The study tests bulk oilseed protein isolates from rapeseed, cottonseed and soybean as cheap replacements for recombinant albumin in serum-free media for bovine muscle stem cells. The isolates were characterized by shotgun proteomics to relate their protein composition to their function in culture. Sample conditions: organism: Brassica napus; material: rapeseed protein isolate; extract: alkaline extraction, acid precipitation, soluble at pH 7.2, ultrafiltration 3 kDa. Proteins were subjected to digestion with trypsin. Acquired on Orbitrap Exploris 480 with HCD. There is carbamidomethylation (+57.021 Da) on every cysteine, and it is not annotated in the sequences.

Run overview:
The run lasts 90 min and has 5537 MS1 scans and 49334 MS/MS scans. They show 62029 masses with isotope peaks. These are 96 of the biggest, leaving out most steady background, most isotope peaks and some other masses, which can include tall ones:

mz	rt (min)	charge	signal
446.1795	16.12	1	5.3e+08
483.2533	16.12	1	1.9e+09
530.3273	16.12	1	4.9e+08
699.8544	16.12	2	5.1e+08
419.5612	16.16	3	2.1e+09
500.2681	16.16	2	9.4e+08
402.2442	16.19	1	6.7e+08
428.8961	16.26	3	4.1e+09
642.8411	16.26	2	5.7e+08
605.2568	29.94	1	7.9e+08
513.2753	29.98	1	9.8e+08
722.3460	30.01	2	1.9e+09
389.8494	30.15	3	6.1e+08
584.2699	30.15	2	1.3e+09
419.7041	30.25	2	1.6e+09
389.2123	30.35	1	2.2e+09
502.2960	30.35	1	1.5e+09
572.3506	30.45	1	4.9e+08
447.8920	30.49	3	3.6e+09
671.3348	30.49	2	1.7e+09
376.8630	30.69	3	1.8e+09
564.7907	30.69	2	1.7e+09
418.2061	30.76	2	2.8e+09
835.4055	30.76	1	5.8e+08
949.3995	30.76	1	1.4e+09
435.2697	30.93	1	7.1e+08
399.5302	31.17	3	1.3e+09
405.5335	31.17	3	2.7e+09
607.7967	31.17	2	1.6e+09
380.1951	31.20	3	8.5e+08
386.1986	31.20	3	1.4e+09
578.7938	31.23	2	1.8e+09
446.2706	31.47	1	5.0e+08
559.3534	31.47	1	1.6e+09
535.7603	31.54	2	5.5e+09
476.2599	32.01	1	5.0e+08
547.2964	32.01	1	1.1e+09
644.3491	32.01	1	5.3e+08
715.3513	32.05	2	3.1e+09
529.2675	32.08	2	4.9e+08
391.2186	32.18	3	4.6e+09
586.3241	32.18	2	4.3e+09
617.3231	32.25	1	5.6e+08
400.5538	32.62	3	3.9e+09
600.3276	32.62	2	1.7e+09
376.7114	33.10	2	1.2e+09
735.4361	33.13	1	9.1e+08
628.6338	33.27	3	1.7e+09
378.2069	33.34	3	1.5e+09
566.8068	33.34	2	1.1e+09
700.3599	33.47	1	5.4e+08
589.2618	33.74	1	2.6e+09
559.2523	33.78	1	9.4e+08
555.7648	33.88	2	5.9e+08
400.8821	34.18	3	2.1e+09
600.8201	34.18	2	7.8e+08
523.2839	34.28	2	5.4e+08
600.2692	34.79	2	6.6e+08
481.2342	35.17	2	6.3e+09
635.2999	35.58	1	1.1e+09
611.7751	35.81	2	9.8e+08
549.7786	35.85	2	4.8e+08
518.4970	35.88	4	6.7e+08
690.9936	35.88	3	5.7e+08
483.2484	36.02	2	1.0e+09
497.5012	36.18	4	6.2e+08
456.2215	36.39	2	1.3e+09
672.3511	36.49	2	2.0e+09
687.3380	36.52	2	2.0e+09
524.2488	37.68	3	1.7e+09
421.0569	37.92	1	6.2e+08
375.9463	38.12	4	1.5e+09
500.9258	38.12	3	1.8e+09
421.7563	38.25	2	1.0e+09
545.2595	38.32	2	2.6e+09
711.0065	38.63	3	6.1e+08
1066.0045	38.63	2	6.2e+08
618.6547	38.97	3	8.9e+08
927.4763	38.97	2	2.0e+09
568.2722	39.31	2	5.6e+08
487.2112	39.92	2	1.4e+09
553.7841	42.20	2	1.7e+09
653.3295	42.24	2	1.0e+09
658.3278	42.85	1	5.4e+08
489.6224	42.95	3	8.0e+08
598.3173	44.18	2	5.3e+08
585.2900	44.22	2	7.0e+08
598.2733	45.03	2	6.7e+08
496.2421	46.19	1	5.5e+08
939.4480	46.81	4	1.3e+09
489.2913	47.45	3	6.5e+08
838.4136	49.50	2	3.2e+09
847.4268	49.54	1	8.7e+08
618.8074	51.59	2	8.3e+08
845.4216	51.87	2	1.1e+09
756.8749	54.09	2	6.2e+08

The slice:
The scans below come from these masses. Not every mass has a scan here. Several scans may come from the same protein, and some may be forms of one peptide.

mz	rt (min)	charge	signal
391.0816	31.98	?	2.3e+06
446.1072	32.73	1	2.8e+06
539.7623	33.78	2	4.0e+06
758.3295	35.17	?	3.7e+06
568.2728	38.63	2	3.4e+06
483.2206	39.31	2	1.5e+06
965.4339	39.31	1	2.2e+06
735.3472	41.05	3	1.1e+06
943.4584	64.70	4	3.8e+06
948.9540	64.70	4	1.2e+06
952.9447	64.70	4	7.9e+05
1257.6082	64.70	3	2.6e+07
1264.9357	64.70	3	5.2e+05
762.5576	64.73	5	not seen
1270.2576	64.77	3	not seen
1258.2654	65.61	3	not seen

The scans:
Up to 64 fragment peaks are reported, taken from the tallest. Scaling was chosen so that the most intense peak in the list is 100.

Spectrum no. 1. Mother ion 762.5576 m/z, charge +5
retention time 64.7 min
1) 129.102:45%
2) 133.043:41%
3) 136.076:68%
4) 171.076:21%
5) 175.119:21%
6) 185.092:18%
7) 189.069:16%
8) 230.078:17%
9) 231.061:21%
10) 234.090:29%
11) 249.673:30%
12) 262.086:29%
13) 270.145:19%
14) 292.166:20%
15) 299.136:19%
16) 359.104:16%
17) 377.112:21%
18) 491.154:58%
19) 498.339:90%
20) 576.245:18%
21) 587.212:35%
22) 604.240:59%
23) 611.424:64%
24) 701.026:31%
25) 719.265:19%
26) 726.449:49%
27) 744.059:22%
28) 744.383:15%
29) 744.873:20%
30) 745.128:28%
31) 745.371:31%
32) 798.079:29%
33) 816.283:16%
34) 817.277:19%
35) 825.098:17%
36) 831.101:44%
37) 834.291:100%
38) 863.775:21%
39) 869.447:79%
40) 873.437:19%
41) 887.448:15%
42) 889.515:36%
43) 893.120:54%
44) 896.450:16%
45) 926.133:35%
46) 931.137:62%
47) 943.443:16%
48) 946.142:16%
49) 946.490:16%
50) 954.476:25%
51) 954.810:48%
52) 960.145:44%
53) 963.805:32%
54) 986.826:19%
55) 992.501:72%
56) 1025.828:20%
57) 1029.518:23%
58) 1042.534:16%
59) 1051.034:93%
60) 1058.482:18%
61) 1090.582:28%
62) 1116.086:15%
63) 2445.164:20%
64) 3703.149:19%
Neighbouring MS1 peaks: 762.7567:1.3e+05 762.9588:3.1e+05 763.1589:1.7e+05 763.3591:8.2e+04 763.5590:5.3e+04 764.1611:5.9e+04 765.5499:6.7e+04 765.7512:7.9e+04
Sequences that fit: not identified

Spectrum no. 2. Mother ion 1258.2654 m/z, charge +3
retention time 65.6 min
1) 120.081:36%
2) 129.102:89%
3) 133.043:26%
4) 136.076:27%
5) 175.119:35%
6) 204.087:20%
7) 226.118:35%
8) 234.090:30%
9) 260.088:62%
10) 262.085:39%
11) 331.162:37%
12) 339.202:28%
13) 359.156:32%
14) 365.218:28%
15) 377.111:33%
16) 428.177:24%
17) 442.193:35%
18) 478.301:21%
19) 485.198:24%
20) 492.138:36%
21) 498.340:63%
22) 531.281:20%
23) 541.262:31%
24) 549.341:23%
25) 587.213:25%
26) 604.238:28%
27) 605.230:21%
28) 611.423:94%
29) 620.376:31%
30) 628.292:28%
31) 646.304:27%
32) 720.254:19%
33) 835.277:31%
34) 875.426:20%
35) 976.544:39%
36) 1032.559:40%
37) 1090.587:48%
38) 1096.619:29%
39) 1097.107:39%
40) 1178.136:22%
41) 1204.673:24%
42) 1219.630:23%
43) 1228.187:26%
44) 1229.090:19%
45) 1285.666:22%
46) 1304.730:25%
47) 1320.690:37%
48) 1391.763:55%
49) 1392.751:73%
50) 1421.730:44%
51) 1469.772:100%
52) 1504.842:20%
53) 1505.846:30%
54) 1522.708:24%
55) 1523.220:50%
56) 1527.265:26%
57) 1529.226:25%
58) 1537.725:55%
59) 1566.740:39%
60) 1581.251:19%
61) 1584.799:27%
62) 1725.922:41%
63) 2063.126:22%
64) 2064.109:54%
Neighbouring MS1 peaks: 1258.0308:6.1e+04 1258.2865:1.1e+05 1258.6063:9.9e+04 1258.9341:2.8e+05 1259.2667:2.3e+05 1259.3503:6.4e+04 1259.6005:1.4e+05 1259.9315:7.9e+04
Sequences that fit: {"CTDN(deam)LDDPSNADVYKPQ(deam)LGYISTLNSYDLPILR": "highly likely, 85%", "CTDN(deam)LDDPSNADVYKPQLGYISTLN(deam)SYDLPILR": "less likely, 15%"}
Annotated peaks (first sequence): 1469.772 [y26++]; 611.423 [y5]; 498.340 [y4]; 1391.763 [y12]; 2064.109 [y18]; 1090.587 [y9]; 1032.559 [y18++]; 976.544 [y8]; 262.085 [b2]; 1320.690 [y23++]; 492.138 [b4]; 175.119 [y1]; 377.111 [b3]; 835.277 [b7]; 234.090 [a2]; 1505.846 [y13 M+1]; 1096.619 [y19++]; 1584.799 [y28++]; 136.076 [imm. Y]; 133.043 [a1]; 1527.265 [y27++]; 587.213 [b5-H2O]; 1304.730 [y11]; 485.198 [int(PSNAD)]; 1178.136 [y20++]; 605.230 [b5]; 1504.842 [y13]; 720.254 [b6]

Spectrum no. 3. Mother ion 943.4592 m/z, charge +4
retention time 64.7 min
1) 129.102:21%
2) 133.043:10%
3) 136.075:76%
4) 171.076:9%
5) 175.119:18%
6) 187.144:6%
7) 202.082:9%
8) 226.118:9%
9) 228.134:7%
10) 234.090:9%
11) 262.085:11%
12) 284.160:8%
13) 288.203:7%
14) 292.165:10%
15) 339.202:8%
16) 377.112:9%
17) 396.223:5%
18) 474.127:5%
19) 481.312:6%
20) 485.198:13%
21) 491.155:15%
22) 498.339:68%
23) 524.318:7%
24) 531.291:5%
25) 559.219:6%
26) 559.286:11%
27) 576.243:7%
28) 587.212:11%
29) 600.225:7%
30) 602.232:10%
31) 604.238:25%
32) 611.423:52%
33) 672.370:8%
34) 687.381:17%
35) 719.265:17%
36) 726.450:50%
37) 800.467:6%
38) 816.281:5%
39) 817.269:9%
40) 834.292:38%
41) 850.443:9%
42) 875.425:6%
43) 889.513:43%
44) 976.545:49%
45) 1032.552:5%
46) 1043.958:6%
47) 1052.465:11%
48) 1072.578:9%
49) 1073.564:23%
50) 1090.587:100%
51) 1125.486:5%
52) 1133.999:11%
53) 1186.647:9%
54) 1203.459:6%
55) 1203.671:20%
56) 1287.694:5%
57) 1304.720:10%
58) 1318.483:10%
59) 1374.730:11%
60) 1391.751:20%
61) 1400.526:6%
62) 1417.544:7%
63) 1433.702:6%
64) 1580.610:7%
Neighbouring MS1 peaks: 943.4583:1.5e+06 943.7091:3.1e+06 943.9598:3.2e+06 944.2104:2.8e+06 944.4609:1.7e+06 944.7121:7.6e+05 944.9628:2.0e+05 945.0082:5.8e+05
Compared with scan 2, this peptide measures about 1.97 Da lighter. Recurring here: scan 2's b3, y1, y4, y5, y8, y9, y11 and y12.
Sequences that fit: {"CTDNLDDPSNADVYKPQLGYISTLNSYDLPILR": "almost certain, 99%"}
Annotated peaks: 1090.587 [y9]; 136.075 [imm. Y]; 498.339 [y4]; 611.423 [y5]; 726.450 [y6]; 976.545 [y8]; 889.513 [y7]; 834.292 [b7]; 604.238 [b5]; 1073.564 [y9-NH3]; 1391.751 [y12]; 1203.671 [y10]; 175.119 [y1]; 719.265 [b6]; 491.155 [b4]; 485.198 [int(PSNAD)]; 559.286 [int(PQLGY)]; 587.212 [b5-NH3]; 1133.999 [b20++]; 262.085 [b2]; 1374.730 [y12-NH3]; 1052.465 [b19++]; 292.165 [int(YK)]; 1318.483 [b12]; 1304.720 [y11]; 133.043 [a1]; 202.082 [int(SN)]; 226.118 [int(PQ)]; 817.269 [b7-NH3]; 377.112 [b3]; 1186.647 [y10-NH3]; 1072.578 [y9-H2O]; 234.090 [a2]; 672.370 [int(PQLGYI)]; 339.202 [int(PQL)]; 1580.610 [b14]; 576.243 [a5]; 1417.544 [b13]; 288.203 [y2]; 228.134 [int(NL)]; 1043.958 [b19-NH3++]; 481.312 [y4-NH3]; 1203.459 [b11]; 1400.526 [b13-NH3]; 396.223 [int(PQLG)]; 816.281 [b7-H2O]; 474.127 [b4-NH3]; 1287.694 [y11-NH3]; 1125.486 [b20-NH3++]

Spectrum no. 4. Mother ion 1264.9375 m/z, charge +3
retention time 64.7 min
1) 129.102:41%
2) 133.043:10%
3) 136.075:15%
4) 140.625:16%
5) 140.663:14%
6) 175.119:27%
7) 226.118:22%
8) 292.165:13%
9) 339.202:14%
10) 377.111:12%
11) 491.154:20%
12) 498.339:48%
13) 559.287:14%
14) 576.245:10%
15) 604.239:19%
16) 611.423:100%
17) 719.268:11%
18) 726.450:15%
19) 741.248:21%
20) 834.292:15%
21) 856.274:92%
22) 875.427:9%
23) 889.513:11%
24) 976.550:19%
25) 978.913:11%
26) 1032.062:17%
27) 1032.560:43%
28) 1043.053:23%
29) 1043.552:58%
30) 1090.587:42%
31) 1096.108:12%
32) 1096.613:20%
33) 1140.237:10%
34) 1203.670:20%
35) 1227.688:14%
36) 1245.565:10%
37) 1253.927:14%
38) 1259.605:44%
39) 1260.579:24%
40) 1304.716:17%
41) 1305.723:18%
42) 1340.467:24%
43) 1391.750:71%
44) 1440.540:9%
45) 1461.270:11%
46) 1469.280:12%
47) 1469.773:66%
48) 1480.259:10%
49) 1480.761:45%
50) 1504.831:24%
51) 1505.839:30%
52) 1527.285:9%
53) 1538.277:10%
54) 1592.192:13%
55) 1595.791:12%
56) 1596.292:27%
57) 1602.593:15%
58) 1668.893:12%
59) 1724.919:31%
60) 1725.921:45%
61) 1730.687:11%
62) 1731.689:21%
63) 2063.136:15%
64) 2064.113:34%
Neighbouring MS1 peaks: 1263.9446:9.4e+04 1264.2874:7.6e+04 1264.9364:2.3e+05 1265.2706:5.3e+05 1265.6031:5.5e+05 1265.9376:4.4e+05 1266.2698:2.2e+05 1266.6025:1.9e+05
Relative to scan 3, this peptide measures about 21.98 Da heavier. Shared peaks include that scan's y5, y6, y7, y8, y9, y10, y11 and y12. Shifted by that mass: scan 3's b6 to 741.248, b7 to 856.274, b12 to 1340.467, b14 to 1602.593.
Sequences that fit: {"CTDNLDDPSNADVYKPQLGYISTLNSYDLPILR plus a sodium ion in place of a proton (+21.982 Da), site not determined": "highly likely, 90%"}
Annotated peaks: 611.423 [y5]; 856.274 [b7]; 1391.750 [y12]; 498.339 [y4]; 1725.921 [y15 M+1]; 1090.587 [y9]; 1724.919 [y15]; 1505.839 [y13 M+1]; 175.119 [y1]; 1340.467 [b12]; 1504.831 [y13]; 226.118 [int(PQ)]; 1731.689 [b15 M+1]; 741.248 [b6]; 491.154 [b4]; 1096.613 [y19++ M+1]; 1203.670 [y10]; 604.239 [b5]; 976.550 [y8]; 1305.723 [y11 M+1]; 1032.062 [y18++]; 1304.716 [y11]; 136.075 [imm. Y]; 726.450 [y6]; 1602.593 [b14]; 559.287 [int(PQLGY)]; 339.202 [int(PQL)]; 292.165 [int(YK)]; 1469.280 [y26++]; 1096.108 [y19++]; 377.111 [b3]; 1730.687 [b15]; 889.513 [y7]; 133.043 [a1]; 576.245 [a5]

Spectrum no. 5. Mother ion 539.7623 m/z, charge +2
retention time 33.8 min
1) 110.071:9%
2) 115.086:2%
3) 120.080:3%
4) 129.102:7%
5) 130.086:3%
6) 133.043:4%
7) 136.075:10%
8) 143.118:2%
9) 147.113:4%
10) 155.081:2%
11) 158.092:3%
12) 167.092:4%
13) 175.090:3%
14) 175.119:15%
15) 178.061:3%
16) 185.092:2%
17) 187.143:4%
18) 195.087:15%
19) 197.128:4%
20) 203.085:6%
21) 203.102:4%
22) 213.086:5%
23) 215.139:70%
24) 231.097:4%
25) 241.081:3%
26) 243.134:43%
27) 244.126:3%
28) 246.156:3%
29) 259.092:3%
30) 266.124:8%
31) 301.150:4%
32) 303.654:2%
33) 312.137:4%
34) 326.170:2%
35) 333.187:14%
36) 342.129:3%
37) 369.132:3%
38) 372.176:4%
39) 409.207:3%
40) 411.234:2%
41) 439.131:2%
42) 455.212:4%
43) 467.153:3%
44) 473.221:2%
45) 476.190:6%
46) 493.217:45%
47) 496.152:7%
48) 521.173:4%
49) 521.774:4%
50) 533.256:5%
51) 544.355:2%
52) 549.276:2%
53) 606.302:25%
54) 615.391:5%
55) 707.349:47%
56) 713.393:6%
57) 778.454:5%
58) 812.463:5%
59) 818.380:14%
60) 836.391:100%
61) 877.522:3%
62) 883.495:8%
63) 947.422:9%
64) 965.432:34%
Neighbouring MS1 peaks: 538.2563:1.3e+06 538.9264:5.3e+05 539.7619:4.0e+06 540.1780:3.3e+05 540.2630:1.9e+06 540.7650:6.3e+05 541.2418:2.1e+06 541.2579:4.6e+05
Sequences that fit: {"LEETICSAR": "almost certain, 99%"}
Annotated peaks: 836.391 [y7]; 215.139 [a2]; 707.349 [y6]; 493.217 [y4]; 243.134 [b2]; 965.432 [y8]; 606.302 [y5]; 175.119 [y1]; 333.187 [y3]; 818.380 [y7-H2O]; 947.422 [y8-H2O]; 476.190 [y4-NH3]; 213.086 [int(ET-H2O)]; 372.176 [b3]; 455.212 [b4-H2O]; 133.043 [imm. C(cam)]; 231.097 [int(ET)]; 203.102 [int(ET-CO)]; 259.092 [int(EE)]; 246.156 [y2]; 241.081 [int(EE-H2O)]; 158.092 [y1-NH3]; 303.654 [y5++]; 473.221 [b4]

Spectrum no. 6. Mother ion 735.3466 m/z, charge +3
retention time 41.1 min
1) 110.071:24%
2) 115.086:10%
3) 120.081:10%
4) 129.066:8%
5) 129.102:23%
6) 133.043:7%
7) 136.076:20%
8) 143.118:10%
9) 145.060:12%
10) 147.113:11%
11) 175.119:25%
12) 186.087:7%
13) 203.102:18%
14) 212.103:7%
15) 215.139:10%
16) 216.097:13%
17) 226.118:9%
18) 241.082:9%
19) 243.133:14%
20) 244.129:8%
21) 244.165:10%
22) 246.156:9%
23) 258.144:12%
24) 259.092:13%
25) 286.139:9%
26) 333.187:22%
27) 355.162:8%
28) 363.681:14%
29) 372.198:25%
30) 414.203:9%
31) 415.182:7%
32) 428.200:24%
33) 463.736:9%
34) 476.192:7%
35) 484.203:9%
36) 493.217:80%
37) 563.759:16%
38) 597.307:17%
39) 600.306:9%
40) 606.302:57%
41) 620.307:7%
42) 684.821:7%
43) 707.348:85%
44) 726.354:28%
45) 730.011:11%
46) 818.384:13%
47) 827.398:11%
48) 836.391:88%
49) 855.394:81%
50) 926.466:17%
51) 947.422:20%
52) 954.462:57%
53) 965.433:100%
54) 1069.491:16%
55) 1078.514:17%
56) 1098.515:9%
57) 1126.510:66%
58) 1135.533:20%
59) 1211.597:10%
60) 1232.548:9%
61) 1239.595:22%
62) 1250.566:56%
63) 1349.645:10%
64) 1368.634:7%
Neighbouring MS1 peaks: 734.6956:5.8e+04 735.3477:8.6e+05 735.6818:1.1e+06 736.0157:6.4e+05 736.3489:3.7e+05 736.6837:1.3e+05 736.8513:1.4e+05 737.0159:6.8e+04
Compared with scan 5, this peptide measures about 1125.51 Da heavier. Shared peaks include scan 5's y1, y2, y3, y4, y5, y6, y7 and y8. Shifted by that mass: that scan's b2 to 1368.634 (b12 here).
Sequences that fit: {"SQRPQEEVN(deam)GLEETICSAR": "almost certain, 99%"}
Annotated peaks: 965.433 [y8]; 836.391 [y7]; 707.348 [y6]; 855.394 [b7]; 493.217 [y4]; 1126.510 [b10]; 606.302 [y5]; 954.462 [b8]; 1250.566 [y11]; 726.354 [b6]; 175.119 [y1]; 372.198 [b3]; 428.200 [b7++]; 1239.595 [b11]; 333.187 [y3]; 947.422 [y8-H2O]; 1135.533 [y10]; 597.307 [b5]; 926.466 [a8]; 1078.514 [y9]; 1069.491 [b9]; 563.759 [b10++]; 363.681 [b6++]; 243.133 [int(LE)]; 259.092 [int(EE)]; 818.384 [y7-H2O]; 216.097 [b2]; 827.398 [a7]; 1349.645 [y12]; 215.139 [int(TI)]; 1211.597 [a11]; 286.139 [int(N(deam)GL)]; 226.118 [int(PQ)]; 484.203 [int(PQEE)]; 1232.548 [y11-H2O]; 246.156 [y2]; 1098.515 [a10]; 241.082 [int(EE-H2O)]; 355.162 [b6-NH3++]; 684.821 [b12++]; 415.182 [int(N(deam)GLE)]; 1368.634 [b12]; 476.192 [y4-NH3]; 133.043 [imm. C(cam)]; 620.307 [b11++]

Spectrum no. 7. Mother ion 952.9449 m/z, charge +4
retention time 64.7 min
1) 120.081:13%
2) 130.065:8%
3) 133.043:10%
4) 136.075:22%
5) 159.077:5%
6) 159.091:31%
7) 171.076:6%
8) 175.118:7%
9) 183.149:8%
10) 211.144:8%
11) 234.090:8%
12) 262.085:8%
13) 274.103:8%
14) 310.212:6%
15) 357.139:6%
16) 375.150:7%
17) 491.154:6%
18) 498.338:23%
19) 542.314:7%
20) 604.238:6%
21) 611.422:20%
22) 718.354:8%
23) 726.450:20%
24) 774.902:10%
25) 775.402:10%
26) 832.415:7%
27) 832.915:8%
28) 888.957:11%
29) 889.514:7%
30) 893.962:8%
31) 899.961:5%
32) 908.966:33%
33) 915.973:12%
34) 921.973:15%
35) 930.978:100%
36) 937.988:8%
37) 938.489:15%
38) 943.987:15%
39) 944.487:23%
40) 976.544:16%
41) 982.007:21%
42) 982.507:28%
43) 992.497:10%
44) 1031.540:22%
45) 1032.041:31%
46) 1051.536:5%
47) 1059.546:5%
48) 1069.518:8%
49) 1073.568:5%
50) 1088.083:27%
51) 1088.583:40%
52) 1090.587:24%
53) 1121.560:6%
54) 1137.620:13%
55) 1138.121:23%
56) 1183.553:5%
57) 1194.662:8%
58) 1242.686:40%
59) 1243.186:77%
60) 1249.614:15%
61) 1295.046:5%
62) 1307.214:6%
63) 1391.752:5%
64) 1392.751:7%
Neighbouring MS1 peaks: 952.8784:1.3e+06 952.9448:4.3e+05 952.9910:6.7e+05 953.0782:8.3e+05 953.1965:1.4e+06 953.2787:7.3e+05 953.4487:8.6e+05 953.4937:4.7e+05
Sequences that fit: {"CTDNLDDPSNADVYKPQLGYISTLNSYDLPILR with a calcium ion in place of two protons (+37.947 Da); the site is not settled": "about even, 40%"}
Annotated peaks: 1090.587 [y9]; 498.338 [y4]; 136.075 [imm. Y]; 726.450 [y6]; 611.422 [y5]; 976.544 [y8]; 992.497 [y26+++]; 133.043 [a1]; 262.085 [b2]; 234.090 [a2]; 889.514 [y7]; 1392.751 [y12 M+1]; 175.118 [y1]; 604.238 [b5]; 491.154 [b4]; 1073.568 [y9-NH3]; 1295.046 [b23-NH3++]; 1391.752 [y12]

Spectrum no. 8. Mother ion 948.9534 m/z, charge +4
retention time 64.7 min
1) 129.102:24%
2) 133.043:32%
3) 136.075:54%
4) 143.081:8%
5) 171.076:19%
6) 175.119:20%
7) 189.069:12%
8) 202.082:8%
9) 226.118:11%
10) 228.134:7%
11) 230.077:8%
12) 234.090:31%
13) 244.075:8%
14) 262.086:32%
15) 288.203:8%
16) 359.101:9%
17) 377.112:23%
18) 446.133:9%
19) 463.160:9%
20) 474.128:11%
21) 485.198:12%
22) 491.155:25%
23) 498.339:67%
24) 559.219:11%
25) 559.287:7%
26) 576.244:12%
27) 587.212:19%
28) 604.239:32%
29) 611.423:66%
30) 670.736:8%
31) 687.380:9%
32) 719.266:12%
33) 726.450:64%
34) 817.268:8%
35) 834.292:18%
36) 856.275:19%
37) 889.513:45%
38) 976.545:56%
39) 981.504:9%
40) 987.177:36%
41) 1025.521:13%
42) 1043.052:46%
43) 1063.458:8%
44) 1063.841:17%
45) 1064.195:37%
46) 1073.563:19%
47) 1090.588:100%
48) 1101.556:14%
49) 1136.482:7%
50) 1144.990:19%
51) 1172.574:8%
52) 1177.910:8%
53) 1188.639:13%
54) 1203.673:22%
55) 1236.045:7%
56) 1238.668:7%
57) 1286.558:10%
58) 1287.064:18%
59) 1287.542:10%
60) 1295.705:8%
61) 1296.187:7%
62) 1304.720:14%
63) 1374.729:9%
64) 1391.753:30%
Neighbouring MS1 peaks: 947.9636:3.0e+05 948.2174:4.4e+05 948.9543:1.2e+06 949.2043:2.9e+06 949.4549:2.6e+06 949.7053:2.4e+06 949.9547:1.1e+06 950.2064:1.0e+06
Sequences that fit: not identified

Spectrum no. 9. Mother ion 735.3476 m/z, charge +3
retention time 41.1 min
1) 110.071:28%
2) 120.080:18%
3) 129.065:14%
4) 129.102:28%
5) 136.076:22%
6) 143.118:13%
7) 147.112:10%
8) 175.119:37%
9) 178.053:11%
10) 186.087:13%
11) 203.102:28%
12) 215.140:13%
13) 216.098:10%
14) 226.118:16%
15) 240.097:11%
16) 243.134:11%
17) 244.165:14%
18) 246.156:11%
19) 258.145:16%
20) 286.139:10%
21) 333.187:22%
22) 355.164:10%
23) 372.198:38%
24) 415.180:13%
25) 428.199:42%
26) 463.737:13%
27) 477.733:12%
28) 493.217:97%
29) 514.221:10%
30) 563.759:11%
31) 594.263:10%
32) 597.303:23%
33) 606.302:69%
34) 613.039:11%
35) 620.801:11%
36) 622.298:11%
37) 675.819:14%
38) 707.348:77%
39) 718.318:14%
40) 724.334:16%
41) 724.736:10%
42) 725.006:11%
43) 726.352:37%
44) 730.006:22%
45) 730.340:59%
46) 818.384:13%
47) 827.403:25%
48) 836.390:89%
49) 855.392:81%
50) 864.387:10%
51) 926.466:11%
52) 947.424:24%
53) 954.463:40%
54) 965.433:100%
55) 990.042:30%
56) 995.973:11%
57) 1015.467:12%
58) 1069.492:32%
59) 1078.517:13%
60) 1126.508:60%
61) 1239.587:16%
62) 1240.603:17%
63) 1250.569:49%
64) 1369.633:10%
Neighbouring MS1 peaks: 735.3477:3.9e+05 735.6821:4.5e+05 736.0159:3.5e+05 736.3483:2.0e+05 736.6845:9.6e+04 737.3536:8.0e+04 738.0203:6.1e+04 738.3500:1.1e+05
Same precursor as scan 6 and at about the same time. Recurring here: scan 6's y3, y4, y5, y6, y7, y8, y9 and y11.
Sequences that fit: {"SQRPQEEVN(deam)GLEETICSAR": "almost certain, 99%"}
Annotated peaks: 965.433 [y8]; 493.217 [y4]; 836.390 [y7]; 855.392 [b7]; 707.348 [y6]; 606.302 [y5]; 1126.508 [b10]; 1250.569 [y11]; 428.199 [b7++]; 954.463 [b8]; 372.198 [b3]; 726.352 [b6]; 175.119 [y1]; 1069.492 [b9]; 827.403 [a7]; 947.424 [y8-H2O]; 597.303 [b5]; 333.187 [y3]; 1239.587 [b11]; 226.118 [int(PQ)]; 675.819 [b12-H2O++]; 1078.517 [y9]; 215.140 [int(TI)]; 415.180 [int(N(deam)GLE)]; 818.384 [y7-H2O]; 1015.467 [b18++]; 477.733 [b8++]; 563.759 [b10++]; 243.134 [int(LE)]; 926.466 [a8]; 246.156 [y2]; 355.164 [b6-NH3++]; 216.098 [b2]; 286.139 [int(N(deam)GL)]

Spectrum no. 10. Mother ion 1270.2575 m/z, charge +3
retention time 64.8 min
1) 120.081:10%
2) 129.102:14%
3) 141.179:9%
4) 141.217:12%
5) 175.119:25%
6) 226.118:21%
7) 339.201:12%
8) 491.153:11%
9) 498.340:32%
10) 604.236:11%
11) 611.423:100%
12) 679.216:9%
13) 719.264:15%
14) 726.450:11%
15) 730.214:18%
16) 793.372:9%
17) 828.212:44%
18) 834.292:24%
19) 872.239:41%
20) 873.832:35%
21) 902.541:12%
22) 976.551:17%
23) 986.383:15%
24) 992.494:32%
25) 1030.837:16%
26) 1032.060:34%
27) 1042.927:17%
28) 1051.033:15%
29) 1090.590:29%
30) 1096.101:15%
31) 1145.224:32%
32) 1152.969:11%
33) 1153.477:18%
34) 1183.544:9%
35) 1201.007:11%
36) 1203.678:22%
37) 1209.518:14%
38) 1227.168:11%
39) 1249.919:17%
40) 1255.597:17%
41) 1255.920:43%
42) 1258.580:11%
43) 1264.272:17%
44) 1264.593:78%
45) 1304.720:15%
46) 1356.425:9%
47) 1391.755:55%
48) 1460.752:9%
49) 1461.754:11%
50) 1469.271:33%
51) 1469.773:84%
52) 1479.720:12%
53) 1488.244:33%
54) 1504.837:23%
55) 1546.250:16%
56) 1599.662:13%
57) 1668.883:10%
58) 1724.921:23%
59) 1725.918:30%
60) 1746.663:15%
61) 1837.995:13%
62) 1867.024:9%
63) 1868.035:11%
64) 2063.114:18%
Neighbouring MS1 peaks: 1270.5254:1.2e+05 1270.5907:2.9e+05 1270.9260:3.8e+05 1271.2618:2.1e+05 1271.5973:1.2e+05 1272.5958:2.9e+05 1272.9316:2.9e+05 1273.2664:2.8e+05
Compared with scan 3, the neutral mass is about 37.94 Da heavier. Recurring here: that scan's y4, y5, y6, y8, y9, y10, y11 and y12. Shifted by that mass, divided by the ion's charge: that scan's b7 to 872.239, b12 to 1356.425, b20++ to 1152.969.
Sequences that fit: {"CTDNLDDPSNADVYKPQLGYISTLNSYDLPILR and a calcium ion in place of two protons (+37.947 Da), position not fixed by the fragments": "highly likely, 90%"}
Annotated peaks: 611.423 [y5]; 1469.773 [y26++ M+1]; 1264.593 [precursor-NH3+++]; 1391.755 [y12]; 872.239 [b7]; 873.832 [b15++]; 1032.060 [y18++]; 1469.271 [y26++]; 498.340 [y4]; 1725.918 [y15 M+1]; 1090.590 [y9]; 175.119 [y1]; 1504.837 [y13]; 1724.921 [y15]; 1203.678 [y10]; 226.118 [int(PQ)]; 2063.114 [y18]; 1153.477 [b20++ M+1]; 1042.927 [b18++]; 1264.272 [precursor-H2O+++]; 976.551 [y8]; 719.264 [b6]; 1746.663 [b15]; 1096.101 [y19++]; 1304.720 [y11]; 986.383 [b17++]; 1209.518 [b21++]; 1837.995 [y16]; 1599.662 [b28++]; 339.201 [int(PQL)]; 1152.969 [b20++]; 604.236 [b5]; 491.153 [b4]; 1201.007 [b21-NH3++]; 1227.168 [y21++]; 726.450 [y6]; 1460.752 [y26-NH3++]; 1356.425 [b12]

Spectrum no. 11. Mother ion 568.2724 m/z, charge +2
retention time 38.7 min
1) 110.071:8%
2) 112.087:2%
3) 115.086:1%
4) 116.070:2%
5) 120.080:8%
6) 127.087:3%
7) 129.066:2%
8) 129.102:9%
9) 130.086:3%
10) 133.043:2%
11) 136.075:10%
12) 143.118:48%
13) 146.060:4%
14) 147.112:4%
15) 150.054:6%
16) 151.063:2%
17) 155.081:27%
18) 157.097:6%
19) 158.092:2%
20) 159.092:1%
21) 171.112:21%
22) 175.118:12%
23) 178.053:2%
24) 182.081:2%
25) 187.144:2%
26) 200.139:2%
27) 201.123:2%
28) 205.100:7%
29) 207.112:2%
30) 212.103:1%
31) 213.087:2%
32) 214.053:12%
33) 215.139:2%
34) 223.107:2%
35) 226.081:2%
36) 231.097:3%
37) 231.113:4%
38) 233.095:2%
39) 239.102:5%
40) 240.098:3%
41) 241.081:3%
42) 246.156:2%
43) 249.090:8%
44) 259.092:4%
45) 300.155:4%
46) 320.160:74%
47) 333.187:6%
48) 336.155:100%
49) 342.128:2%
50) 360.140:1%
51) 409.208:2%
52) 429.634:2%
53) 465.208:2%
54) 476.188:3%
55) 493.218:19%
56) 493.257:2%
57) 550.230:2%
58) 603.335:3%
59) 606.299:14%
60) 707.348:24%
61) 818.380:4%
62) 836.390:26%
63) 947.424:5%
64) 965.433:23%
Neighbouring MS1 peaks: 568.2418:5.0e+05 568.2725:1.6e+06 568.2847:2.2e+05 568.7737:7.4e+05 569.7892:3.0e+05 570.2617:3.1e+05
Relative to scan 5, this peptide measures about 57.02 Da heavier. Recurring here: that scan's y1, y2, y3, y4, y5, y6, y7 and y8. Moved by the same mass: scan 5's b2 to 300.155 (b3 here).
Sequences that fit: {"GLEETICSAR": "almost certain, 99%"}
Annotated peaks: 143.118 [a2]; 836.390 [y7]; 707.348 [y6]; 965.433 [y8]; 171.112 [b2]; 493.218 [y4]; 606.299 [y5]; 175.118 [y1]; 333.187 [y3]; 947.424 [y8-H2O]; 818.380 [y7-H2O]; 300.155 [b3]; 476.188 [y4-NH3]; 342.128 [int(EET-H2O)]; 158.092 [y1-NH3]; 246.156 [y2]; 133.043 [imm. C(cam)]; 112.087 [imm. R-NH3]; 360.140 [int(EET)]

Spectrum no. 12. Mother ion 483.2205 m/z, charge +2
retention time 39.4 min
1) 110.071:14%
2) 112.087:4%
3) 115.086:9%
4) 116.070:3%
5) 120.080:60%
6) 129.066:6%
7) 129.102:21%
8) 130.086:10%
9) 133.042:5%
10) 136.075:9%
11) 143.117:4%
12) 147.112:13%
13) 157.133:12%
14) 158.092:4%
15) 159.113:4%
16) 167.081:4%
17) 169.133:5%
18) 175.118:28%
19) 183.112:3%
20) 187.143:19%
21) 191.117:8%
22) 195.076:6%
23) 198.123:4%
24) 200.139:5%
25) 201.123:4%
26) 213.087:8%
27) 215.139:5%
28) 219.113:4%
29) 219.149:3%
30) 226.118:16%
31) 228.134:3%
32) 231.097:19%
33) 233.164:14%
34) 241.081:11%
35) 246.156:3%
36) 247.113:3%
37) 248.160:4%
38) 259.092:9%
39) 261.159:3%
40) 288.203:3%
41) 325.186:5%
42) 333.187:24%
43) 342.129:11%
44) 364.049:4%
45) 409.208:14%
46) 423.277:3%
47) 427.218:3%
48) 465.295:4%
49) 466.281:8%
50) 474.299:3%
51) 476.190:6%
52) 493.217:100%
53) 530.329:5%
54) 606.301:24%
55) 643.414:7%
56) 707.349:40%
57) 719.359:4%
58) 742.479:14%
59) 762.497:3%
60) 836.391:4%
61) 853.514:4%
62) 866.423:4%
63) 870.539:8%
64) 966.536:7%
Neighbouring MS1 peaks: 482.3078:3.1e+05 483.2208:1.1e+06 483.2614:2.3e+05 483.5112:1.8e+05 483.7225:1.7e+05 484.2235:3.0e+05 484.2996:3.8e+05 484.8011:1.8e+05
Against scan 5, this peptide measures about 113.08 Da lighter. Shared peaks include scan 5's y1, y2, y3, y4, y5, y6 and y7. Moved by the same mass, divided by the ion's charge: scan 5's b3 to 259.092 (b2 here), y5++ to 247.113 (y4++ here).
Sequences that fit: {"EETICSAR": "almost certain, 99%"}
Annotated peaks: 493.217 [y4]; 707.349 [y6]; 175.118 [y1]; 606.301 [y5]; 333.187 [y3]; 187.143 [int(TI-CO)]; 231.097 [a2]; 241.081 [b2-H2O]; 342.129 [b3-H2O]; 259.092 [b2]; 476.190 [y4-NH3]; 133.042 [imm. C(cam)]; 215.139 [int(TI)]; 836.391 [y7]; 112.087 [imm. R-NH3]; 158.092 [y1-NH3]; 246.156 [y2]; 247.113 [y4++]

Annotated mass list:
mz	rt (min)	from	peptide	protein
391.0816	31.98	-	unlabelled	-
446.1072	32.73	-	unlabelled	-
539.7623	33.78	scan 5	LEETICSAR	CRUA (or a close relative)
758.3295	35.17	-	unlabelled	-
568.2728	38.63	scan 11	GLEETICSAR	CRUA (or a close relative)
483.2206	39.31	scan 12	EETICSAR	CRUA (or a close relative)
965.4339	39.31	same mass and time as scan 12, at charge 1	EETICSAR	CRUA (or a close relative)
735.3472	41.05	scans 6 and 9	SQRPQEEVN(deam)GLEETICSAR	CRUA
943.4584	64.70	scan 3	CTDNLDDPSNADVYKPQLGYISTLNSYDLPILR	CRUA (or a close relative)
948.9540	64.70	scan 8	unlabelled	-
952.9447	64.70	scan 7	CTDNLDDPSNADVYKPQLGYISTLNSYDLPILR with a calcium ion in place of two protons (+37.947 Da); the site is not settled (only a guess)	CRUA (or a close relative), if the peptide is right
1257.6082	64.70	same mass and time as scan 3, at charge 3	CTDNLDDPSNADVYKPQLGYISTLNSYDLPILR	CRUA (or a close relative)
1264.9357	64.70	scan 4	CTDNLDDPSNADVYKPQLGYISTLNSYDLPILR with a sodium ion in place of a proton (+21.982 Da); the site is not settled	CRUA (or a close relative)
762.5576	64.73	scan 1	unlabelled	-
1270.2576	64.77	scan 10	CTDNLDDPSNADVYKPQLGYISTLNSYDLPILR with a calcium ion in place of two protons (+37.947 Da); the site is not settled	CRUA (or a close relative)
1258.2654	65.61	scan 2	CTDN(deam)LDDPSNADVYKPQ(deam)LGYISTLNSYDLPILR (site uncertain)	CRUA (or a close relative)

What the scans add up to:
- Scans 2, 3, 4, 5, 6, 9, 10, 11 and 12: 5 peptides of Cruciferin (CRUA, P11090). These scans cover residues 290-341 of its 488 residues. 4 of the peptides could also come from a close relative. Scan 7 may belong here too.